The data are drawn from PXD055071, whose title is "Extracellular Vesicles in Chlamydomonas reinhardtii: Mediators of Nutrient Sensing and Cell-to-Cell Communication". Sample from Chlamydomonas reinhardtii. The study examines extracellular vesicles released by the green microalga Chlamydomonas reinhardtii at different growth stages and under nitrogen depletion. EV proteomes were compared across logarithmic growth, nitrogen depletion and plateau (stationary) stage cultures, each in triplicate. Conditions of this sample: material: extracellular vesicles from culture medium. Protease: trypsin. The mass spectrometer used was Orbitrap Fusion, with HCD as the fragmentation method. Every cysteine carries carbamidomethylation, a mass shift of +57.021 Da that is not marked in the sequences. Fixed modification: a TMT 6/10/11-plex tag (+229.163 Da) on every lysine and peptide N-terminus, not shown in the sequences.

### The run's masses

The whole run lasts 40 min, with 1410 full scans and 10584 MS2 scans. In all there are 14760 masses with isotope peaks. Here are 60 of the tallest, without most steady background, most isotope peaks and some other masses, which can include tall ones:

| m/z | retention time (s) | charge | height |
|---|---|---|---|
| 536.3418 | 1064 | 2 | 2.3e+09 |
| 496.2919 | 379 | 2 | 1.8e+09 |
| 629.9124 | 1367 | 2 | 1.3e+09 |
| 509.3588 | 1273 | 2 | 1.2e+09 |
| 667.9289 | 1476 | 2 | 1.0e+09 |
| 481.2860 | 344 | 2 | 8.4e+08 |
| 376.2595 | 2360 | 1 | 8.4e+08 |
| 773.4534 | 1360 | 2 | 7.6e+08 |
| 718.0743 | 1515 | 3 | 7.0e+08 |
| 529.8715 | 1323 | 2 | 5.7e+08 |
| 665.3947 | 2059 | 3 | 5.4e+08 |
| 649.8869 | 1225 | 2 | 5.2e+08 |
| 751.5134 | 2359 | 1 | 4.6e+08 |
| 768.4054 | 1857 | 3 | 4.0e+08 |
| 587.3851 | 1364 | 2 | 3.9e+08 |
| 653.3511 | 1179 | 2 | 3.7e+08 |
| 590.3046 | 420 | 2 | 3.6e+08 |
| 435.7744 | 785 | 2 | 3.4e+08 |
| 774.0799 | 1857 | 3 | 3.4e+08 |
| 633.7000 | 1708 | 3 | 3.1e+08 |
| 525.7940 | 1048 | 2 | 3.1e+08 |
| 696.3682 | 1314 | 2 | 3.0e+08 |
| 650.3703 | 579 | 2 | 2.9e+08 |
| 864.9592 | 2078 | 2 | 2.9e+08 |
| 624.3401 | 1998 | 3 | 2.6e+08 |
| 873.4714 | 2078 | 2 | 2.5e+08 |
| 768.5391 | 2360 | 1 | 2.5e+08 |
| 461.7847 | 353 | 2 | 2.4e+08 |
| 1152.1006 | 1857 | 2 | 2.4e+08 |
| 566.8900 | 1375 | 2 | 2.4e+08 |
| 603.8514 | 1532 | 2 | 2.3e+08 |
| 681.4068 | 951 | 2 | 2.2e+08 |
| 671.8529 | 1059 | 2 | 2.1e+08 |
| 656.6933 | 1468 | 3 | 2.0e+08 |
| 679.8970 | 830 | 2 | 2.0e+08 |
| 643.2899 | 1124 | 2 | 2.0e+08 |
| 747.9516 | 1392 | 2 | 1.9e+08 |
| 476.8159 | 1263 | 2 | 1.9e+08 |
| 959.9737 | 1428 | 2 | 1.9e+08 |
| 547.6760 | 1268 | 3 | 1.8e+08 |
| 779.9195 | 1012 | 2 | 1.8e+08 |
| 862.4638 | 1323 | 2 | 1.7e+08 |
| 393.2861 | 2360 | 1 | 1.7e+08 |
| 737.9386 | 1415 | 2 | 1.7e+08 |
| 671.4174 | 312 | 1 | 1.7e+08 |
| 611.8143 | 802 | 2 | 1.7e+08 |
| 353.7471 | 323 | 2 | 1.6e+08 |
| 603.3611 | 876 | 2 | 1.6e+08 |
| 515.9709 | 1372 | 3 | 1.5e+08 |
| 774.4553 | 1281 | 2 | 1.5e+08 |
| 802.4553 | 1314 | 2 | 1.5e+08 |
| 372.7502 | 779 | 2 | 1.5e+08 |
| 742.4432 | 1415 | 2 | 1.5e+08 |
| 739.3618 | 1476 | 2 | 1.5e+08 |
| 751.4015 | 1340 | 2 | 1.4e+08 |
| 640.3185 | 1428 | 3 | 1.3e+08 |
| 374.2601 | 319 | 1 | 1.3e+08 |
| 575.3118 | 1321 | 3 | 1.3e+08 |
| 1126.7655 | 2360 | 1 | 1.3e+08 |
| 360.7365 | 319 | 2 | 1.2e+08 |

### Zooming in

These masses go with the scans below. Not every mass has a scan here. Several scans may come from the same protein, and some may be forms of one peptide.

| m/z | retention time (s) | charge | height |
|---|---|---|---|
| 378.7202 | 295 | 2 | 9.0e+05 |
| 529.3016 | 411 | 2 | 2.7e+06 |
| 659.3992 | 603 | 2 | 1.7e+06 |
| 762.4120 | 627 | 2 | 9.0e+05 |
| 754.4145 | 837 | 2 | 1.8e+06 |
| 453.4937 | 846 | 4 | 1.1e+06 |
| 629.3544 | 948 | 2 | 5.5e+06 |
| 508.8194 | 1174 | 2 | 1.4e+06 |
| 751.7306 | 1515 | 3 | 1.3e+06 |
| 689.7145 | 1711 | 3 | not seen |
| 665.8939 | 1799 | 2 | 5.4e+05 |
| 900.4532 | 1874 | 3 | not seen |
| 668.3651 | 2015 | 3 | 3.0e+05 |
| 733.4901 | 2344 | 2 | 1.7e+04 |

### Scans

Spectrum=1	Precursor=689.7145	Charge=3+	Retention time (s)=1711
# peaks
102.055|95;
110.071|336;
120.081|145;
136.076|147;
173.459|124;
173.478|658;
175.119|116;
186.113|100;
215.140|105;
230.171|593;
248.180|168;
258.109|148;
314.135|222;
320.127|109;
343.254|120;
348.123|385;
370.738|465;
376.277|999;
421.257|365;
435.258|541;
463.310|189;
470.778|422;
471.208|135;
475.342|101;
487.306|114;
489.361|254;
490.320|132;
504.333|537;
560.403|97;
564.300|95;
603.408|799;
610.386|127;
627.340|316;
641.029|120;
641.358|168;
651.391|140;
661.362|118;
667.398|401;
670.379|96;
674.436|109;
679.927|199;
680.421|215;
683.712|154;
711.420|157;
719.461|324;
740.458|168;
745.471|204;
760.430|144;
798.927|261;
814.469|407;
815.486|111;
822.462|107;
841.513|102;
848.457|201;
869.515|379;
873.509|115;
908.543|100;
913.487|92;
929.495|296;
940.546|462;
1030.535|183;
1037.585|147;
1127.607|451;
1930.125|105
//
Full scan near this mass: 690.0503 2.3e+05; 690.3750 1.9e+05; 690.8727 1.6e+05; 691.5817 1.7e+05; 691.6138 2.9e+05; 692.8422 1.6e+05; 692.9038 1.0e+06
Fragment assignments:
376.277 y(1) +K
504.333 y(2) +Q
667.398 y(3) +Y
814.469 y(4) +F
929.495 y(5) +D
1030.535 y(6) +T
1127.607 y(7) +P
564.300 y(7)(2+)
343.254 b(1) +I
490.320 b(2) +F
603.408 b(3) +L
740.458 b(4) +H
370.738 b(4)(2+)
869.515 b(5) +E
435.258 b(5)(2+)
940.546 b(6) +A
470.778 b(6)(2+)
1037.585 b(7) +P
627.340 b(9)(2+) +TD
487.306 y(2)-NH3
841.513 a(5)
683.712 prec-H2O(3+)
314.135 PTD internal
102.055 immonium E
110.071 immonium H
120.081 immonium F
136.076 immonium Y
230.171 tag ion
Peptide call: IFLHEAPTDFYQK
Estimated confidence: very high, 99%
Protein: Pyruvate kinase (CHLRE_03g144847v5, A0A2K3DV78)

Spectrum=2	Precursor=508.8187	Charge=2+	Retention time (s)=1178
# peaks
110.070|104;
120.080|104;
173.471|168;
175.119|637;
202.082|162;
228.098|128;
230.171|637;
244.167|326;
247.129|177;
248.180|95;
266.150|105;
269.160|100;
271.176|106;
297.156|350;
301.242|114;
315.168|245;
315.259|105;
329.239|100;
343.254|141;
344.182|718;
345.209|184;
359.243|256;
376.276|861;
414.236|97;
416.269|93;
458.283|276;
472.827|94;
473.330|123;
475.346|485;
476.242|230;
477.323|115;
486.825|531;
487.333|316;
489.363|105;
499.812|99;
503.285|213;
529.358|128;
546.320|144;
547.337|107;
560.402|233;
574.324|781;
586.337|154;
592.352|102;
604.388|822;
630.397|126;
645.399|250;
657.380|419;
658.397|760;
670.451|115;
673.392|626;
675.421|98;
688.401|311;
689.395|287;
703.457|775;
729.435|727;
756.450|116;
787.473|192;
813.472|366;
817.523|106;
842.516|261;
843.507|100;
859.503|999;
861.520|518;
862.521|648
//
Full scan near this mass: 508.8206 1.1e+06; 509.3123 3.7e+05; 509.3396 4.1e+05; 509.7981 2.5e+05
Fragment assignments:
175.119 y(1) +R
359.243 y(3) +AI
688.401 y(6) +SLE
329.239 b(1) +V
416.269 b(2) +S
529.358 b(3) +L
658.397 b(4) +E
729.435 b(5) +A
842.516 b(6) +I
271.176 y(2)-NH3
301.242 a(1)
499.812 prec-H2O(2+)
230.171 tag ion
Peptide call: VSLEAIR
Estimated confidence: very high, 98%
Protein: SH3 domain-containing protein (CHLRE_08g384864v5, A0A2K3DIC3)

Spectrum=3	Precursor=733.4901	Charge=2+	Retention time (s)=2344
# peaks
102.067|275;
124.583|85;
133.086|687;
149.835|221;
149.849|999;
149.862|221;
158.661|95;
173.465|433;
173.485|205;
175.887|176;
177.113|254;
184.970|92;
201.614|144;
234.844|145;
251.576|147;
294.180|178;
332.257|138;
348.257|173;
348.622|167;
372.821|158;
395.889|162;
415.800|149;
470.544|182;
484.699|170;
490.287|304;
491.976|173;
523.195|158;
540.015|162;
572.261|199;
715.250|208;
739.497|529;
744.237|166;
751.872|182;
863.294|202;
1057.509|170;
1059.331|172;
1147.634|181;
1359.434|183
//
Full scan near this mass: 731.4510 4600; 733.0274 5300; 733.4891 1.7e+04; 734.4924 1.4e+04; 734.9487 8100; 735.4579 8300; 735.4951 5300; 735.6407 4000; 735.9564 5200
Fragment assignments: none
Peptide call: no peptide assigned

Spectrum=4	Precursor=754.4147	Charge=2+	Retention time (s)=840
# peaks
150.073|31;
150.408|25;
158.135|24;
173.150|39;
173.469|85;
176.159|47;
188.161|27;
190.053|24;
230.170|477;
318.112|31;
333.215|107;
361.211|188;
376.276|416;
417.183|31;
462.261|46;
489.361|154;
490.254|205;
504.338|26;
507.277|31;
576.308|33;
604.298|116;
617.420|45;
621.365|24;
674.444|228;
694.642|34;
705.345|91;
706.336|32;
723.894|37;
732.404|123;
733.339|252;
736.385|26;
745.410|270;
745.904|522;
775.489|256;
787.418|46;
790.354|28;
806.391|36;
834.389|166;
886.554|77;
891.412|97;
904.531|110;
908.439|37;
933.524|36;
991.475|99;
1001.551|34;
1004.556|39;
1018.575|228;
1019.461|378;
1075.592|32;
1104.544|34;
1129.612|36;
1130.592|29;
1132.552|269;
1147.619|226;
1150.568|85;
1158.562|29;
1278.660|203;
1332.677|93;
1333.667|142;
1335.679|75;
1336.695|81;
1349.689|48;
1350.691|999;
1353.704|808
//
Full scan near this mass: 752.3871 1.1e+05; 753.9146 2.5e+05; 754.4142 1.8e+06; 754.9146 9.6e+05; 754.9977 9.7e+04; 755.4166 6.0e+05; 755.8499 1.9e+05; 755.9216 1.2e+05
Fragment assignments:
376.276 y(1) +K
489.361 y(2) +I
617.420 y(3) +Q
674.444 y(4) +G
775.489 y(5) +T
904.531 y(6) +E
1018.575 y(7) +N
1147.619 y(8) +E
361.211 b(1) +M
490.254 b(2) +E
604.298 b(3) +N
733.339 b(4) +E
834.389 b(5) +T
891.412 b(6) +G
1019.461 b(7) +Q
1132.552 b(8) +I
1001.551 y(7)-NH3
1129.612 y(8)-H2O
1130.592 y(8)-NH3
333.215 a(1)
462.261 a(2)
576.308 a(3)
705.345 a(4)
806.391 a(5)
991.475 a(7)
745.410 prec-H2O(2+)
745.904 prec-NH3(2+)
230.170 tag ion
Peptide call: MENETGQIK
Estimated confidence: very high, 99%
Protein: KOW domain-containing protein (CHLRE_16g652550v5, A8J9D9)

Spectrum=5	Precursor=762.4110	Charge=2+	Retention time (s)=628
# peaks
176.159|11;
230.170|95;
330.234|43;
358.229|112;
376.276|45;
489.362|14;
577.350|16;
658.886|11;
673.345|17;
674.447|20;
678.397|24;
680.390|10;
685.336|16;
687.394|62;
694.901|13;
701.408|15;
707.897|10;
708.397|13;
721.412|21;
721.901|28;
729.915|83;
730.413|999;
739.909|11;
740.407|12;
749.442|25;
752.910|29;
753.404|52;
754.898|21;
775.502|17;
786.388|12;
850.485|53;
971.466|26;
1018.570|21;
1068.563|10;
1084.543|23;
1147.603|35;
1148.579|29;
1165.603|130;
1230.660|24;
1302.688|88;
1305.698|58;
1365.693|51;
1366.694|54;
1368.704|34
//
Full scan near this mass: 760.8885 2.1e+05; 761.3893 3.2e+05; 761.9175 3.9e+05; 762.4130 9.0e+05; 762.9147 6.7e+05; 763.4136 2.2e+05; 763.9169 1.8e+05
Compared with scan 4, this peptide measures about 15.99 Da heavier. Shared peaks include that scan's y(1), y(2), y(4), y(5), y(7) and y(8).
Fragment assignments:
376.276 y(1) +K
489.362 y(2) +I
674.447 y(4) +GQ
775.502 y(5) +T
1018.570 y(7) +NE
1147.603 y(8) +E
685.336 b(4)-CH4SO
786.388 b(5)-CH4SO
971.466 b(7)-CH4SO
1084.543 b(8)-CH4SO
730.413 prec-CH4SO(2+)
753.404 prec-H2O(2+)
230.170 tag ion
Peptide call: M[+15.9949]ENETGQIK
Estimated confidence: high, 90%
Protein: KOW domain-containing protein (CHLRE_16g652550v5, A8J9D9)

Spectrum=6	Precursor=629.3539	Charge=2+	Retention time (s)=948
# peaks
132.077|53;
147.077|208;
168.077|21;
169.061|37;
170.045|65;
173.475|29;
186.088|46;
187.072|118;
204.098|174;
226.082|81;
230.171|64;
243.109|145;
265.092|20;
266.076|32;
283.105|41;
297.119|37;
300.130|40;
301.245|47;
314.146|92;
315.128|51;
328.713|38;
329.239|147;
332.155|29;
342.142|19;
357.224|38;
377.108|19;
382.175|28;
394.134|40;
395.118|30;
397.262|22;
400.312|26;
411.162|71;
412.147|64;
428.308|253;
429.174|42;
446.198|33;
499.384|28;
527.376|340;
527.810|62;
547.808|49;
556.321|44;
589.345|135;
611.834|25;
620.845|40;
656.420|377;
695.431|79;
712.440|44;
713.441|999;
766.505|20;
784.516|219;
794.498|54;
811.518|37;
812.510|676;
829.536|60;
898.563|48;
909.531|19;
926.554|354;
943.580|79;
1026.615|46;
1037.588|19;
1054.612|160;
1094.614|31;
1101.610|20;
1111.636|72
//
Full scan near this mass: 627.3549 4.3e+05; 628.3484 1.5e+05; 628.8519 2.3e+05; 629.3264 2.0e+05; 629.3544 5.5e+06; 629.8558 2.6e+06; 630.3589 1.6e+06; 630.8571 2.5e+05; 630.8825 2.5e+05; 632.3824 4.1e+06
Fragment assignments:
147.077 y(1) +Q
204.098 y(2) +G
332.155 y(3) +Q
446.198 y(4) +N
329.239 b(1) +V
428.308 b(2) +V
527.376 b(3) +V
656.420 b(4) +E
713.441 b(5) +G
812.510 b(6) +V
926.554 b(7) +N
1054.612 b(8) +Q
1111.636 b(9) +G
186.088 y(2)-H2O
187.072 y(2)-NH3
314.146 y(3)-H2O
315.128 y(3)-NH3
429.174 y(4)-NH3
695.431 b(5)-H2O
794.498 b(6)-H2O
909.531 b(7)-NH3
1037.588 b(8)-NH3
1094.614 b(9)-NH3
301.245 a(1)
400.312 a(2)
499.384 a(3)
784.516 a(6)
898.563 a(7)
1026.615 a(8)
620.845 prec-NH3(2+)
243.109 NQ internal
300.130 NQG internal
230.171 tag ion
Peptide call: VVVEGVNQGQ
Estimated confidence: very high, 99%
Protein: KOW domain-containing protein (CHLRE_16g652550v5, A8J9D9)

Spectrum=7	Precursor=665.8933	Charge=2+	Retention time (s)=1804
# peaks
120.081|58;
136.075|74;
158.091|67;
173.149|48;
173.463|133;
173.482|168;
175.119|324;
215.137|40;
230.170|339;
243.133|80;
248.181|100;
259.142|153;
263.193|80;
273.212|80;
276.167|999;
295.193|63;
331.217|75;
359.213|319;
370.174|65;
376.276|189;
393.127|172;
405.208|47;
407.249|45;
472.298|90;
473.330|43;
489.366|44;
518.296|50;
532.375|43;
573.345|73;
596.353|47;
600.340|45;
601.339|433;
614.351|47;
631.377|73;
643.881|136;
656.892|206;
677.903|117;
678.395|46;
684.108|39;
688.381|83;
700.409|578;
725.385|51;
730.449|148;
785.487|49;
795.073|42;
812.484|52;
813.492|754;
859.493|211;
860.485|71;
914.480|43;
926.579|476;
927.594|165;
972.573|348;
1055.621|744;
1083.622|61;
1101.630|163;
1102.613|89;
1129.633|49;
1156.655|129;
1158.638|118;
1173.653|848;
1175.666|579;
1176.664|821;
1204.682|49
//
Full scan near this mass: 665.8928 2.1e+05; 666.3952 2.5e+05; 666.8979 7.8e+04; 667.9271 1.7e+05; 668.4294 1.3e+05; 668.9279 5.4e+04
Fragment assignments:
175.119 y(1) +R
276.167 y(2) +T
405.208 y(3) +E
518.296 y(4) +L
631.377 y(5) +L
730.449 y(6) +V
859.493 y(7) +E
972.573 y(8) +L
359.213 b(1) +E
472.298 b(2) +L
601.339 b(3) +E
700.409 b(4) +V
813.492 b(5) +L
926.579 b(6) +L
1055.621 b(7) +E
158.091 y(1)-NH3
259.142 y(2)-NH3
614.351 y(5)-NH3
331.217 a(1)
573.345 a(3)
656.892 prec-H2O(2+)
215.137 LE-CO internal
243.133 LE internal
230.170 tag ion
Peptide call: ELEVLLETR
Estimated confidence: very high, 99%
Protein: Uncharacterized protein (CHLRE_06g278125v5, A0A2K3DNX1)

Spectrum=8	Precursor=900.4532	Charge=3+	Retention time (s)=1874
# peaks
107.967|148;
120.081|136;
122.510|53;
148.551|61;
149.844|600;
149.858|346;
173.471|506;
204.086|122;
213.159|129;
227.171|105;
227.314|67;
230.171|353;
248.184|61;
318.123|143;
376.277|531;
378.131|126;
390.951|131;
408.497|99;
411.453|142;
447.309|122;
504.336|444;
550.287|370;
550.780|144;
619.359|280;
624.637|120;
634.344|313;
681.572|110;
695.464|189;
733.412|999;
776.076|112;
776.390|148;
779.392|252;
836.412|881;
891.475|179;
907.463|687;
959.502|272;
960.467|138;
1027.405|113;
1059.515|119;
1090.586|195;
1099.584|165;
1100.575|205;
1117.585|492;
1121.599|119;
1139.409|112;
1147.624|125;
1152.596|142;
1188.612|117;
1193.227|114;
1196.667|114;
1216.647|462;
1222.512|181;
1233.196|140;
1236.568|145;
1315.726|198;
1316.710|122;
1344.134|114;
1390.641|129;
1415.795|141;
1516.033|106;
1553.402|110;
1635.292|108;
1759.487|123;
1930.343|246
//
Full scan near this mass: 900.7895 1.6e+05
Fragment assignments:
376.277 y(1) +K
447.309 y(2) +A
504.336 y(3) +G
619.359 y(4) +D
779.392 y(5) +C
836.412 y(6) +G
907.463 y(7) +A
1236.568 y(10) +DDV
634.344 b(3) +FQE
733.412 b(4) +V
959.502 b(6) +PE
1117.585 b(8) +TG
1216.647 b(9) +V
1315.726 b(10) +V
378.131 FDD internal
120.081 immonium F
230.171 tag ion
Peptide call: FQEVPETGVVFDDVAGCDGAK as its M+1 isotope
Estimated confidence: very high, 99%
Protein: AAA+ ATPase domain-containing protein (CHLRE_12g485800v5, A8IL08)

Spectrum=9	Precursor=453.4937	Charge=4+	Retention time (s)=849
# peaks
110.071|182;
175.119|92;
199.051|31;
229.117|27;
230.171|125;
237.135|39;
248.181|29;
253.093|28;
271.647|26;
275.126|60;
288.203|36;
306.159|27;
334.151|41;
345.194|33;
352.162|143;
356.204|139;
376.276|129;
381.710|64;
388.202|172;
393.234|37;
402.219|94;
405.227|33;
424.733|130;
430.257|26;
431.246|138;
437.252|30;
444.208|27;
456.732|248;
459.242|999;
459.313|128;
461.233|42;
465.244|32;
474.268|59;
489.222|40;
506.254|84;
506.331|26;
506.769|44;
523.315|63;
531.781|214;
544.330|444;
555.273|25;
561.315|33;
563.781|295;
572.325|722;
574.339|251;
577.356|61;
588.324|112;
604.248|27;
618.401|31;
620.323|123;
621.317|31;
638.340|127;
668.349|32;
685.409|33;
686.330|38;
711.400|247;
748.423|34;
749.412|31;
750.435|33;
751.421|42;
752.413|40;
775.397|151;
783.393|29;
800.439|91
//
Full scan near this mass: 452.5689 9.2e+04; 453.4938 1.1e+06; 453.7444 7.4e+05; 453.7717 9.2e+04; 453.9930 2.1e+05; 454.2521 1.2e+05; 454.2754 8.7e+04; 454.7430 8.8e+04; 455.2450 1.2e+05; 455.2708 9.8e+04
Fragment assignments:
376.276 y(1) +K
523.315 y(2) +M[+15.9949]
638.340 y(3) +D
775.397 y(4) +H
388.202 y(4)(2+)
456.732 y(5)(2+) +H
563.781 y(7)(2+) +DV
620.323 y(8)(2+) +L
345.194 b(1) +D
402.219 b(2) +G
459.242 b(3) +G
572.325 b(4) +L
685.409 b(5) +L
800.439 b(6) +D
459.313 y(2)-CH4SO
574.339 y(3)-CH4SO
621.317 y(3)-NH3
711.400 y(4)-CH4SO
356.204 y(4)-CH4SO(2+)
424.733 y(5)-CH4SO(2+)
531.781 y(7)-CH4SO(2+)
588.324 y(8)-CH4SO(2+)
668.349 y(9)-NH3(2+)
431.246 a(3)
544.330 a(4)
229.117 LD internal
237.135 VH internal
253.093 HD internal
275.126 HH internal
352.162 DVH internal
465.244 LDVH internal
489.222 DVHH internal
110.071 immonium H
230.171 tag ion
Peptide call: DGGLLDVHHDM[+15.9949]K
Estimated confidence: very high, 99%
Protein: threonine synthase (CHLRE_10g451900v5, A8HZZ1)

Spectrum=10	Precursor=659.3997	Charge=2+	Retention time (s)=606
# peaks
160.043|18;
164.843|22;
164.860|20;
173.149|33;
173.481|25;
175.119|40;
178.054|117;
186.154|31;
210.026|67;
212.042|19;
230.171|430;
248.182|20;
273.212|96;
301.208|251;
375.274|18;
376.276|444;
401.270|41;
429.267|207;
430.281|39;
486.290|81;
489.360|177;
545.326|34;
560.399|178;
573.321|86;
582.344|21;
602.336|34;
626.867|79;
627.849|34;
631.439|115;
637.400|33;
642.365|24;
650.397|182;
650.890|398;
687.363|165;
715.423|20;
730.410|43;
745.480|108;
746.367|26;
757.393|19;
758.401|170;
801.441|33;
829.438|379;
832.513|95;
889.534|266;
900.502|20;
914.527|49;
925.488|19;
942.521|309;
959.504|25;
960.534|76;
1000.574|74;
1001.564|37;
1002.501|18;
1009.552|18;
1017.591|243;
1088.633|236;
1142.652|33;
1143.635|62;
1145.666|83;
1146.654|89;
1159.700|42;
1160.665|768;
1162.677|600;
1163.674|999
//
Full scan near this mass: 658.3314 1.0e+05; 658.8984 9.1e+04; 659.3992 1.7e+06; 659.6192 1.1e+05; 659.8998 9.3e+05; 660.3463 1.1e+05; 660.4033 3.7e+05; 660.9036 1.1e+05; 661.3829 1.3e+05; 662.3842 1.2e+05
Fragment assignments:
376.276 y(1) +K
489.360 y(2) +I
560.399 y(3) +A
631.439 y(4) +A
745.480 y(5) +N
832.513 y(6) +S
889.534 y(7) +G
1017.591 y(8) +Q
301.208 b(1) +A
429.267 b(2) +Q
486.290 b(3) +G
573.321 b(4) +S
687.363 b(5) +N
758.401 b(6) +A
829.438 b(7) +A
942.521 b(8) +I
925.488 b(8)-NH3
273.212 a(1)
401.270 a(2)
545.326 a(4)
730.410 a(6)
801.441 a(7)
914.527 a(8)
650.397 prec-H2O(2+)
650.890 prec-NH3(2+)
230.171 tag ion
Peptide call: AQGSNAAIK
Estimated confidence: very high, 99%
Protein: threonine synthase (CHLRE_10g451900v5, A8HZZ1)

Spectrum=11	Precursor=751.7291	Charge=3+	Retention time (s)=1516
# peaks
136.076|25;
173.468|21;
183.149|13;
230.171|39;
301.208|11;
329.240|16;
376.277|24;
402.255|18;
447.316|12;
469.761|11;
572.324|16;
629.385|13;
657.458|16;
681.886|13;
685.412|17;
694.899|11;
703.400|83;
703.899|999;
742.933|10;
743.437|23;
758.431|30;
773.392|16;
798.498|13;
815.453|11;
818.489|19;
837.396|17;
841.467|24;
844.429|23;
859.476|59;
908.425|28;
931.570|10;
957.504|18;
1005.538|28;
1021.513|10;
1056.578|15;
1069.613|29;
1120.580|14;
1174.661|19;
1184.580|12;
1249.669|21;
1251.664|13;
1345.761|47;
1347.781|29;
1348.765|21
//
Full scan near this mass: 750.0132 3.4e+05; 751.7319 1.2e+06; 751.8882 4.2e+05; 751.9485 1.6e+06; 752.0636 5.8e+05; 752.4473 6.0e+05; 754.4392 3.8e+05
Fragment assignments:
837.396 y(7)
908.425 y(8) +A
1021.513 y(9) +L
1184.580 y(10) +Y
629.385 b(4)
758.431 b(5) +E
859.476 b(6) +T
1069.613 b(8) +PI
1345.761 b(10) +YL
773.392 y(7)-CH4SO
844.429 y(8)-CH4SO
1120.580 y(10)-CH4SO
841.467 b(6)-H2O
136.076 immonium Y
230.171 tag ion
Peptide call: QVTAETPIYLANSM[+15.9949]NSLR
Estimated confidence: high, 90%
Protein: threonine synthase (CHLRE_10g451900v5, A8HZZ1)

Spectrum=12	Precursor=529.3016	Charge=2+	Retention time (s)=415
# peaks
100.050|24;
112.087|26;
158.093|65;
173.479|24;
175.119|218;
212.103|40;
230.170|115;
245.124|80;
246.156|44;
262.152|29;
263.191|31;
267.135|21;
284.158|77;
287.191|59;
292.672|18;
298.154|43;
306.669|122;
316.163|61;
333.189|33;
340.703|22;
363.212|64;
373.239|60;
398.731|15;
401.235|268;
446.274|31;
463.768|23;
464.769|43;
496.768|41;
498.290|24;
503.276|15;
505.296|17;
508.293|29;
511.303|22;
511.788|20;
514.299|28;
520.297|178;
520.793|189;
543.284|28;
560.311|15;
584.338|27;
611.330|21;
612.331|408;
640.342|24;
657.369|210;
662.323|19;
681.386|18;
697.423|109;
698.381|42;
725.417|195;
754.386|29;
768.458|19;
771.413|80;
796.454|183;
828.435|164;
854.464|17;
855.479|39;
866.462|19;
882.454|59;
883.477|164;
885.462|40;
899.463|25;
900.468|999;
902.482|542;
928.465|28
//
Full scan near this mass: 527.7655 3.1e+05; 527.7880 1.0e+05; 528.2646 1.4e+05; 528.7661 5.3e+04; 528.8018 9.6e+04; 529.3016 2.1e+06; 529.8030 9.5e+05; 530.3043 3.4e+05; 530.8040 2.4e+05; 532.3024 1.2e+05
Fragment assignments:
175.119 y(1) +R
262.152 y(2) +S
333.189 y(3) +A
446.274 y(4) +I
560.311 y(5) +N
657.369 y(6) +P
771.413 y(7) +N
287.191 b(1) +G
401.235 b(2) +N
498.290 b(3) +P
612.331 b(4) +N
725.417 b(5) +I
796.454 b(6) +A
883.477 b(7) +S
158.093 y(1)-NH3
245.124 y(2)-NH3
316.163 y(3)-NH3
543.284 y(5)-NH3
640.342 y(6)-NH3
754.386 y(7)-NH3
866.462 b(7)-NH3
373.239 a(2)
584.338 a(4)
697.423 a(5)
768.458 a(6)
520.297 prec-H2O(2+)
520.793 prec-NH3(2+)
212.103 NP internal
112.087 immonium R-NH3
230.170 tag ion
Peptide call: GNPNIASR
Estimated confidence: very high, 99%
Protein: Uncharacterized protein (CHLRE_06g278125v5, A0A2K3DNX1)

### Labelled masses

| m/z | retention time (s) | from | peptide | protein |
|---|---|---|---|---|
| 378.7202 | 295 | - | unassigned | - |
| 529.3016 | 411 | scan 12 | GNPNIASR | Uncharacterized protein (A0A2K3DNX1) |
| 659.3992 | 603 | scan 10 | AQGSNAAIK | threonine synthase (A8HZZ1) |
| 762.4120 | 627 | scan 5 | M[+15.9949]ENETGQIK | KOW domain-containing protein (A8J9D9) |
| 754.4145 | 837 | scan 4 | MENETGQIK | KOW domain-containing protein (A8J9D9) |
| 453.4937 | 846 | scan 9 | DGGLLDVHHDM[+15.9949]K | threonine synthase (A8HZZ1) |
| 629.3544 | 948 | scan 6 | VVVEGVNQGQ | KOW domain-containing protein (A8J9D9) |
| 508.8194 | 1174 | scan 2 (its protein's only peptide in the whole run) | VSLEAIR | SH3 domain-containing protein (A0A2K3DIC3) (rests on one peptide) |
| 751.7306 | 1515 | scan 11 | QVTAETPIYLANSM[+15.9949]NSLR | threonine synthase (A8HZZ1) |
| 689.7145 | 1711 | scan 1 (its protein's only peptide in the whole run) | IFLHEAPTDFYQK | Pyruvate kinase (A0A2K3DV78) (rests on one peptide) |
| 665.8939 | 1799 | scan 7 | ELEVLLETR | Uncharacterized protein (A0A2K3DNX1) |
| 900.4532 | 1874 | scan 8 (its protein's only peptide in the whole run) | FQEVPETGVVFDDVAGCDGAK as its M+1 isotope | AAA+ ATPase domain-containing protein (A8IL08) (rests on one peptide) |
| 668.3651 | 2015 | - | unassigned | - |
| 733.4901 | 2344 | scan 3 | unassigned | - |

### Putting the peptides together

- Scans 4, 5 and 6: 2 peptides of KOW domain-containing protein (CHLRE_16g652550v5, A8J9D9). These scans cover residues 100-109 and 116-124 of its 170 residues.
- Scans 7 and 12: 2 peptides of Uncharacterized protein (CHLRE_06g278125v5, A0A2K3DNX1). These scans cover residues 154-161 and 690-698 of its 1238 residues.
- Scans 9, 10 and 11: 3 peptides of threonine synthase (CHLRE_10g451900v5, A8HZZ1). These scans cover residues 76-87, 260-277 and 350-358 of its 498 residues.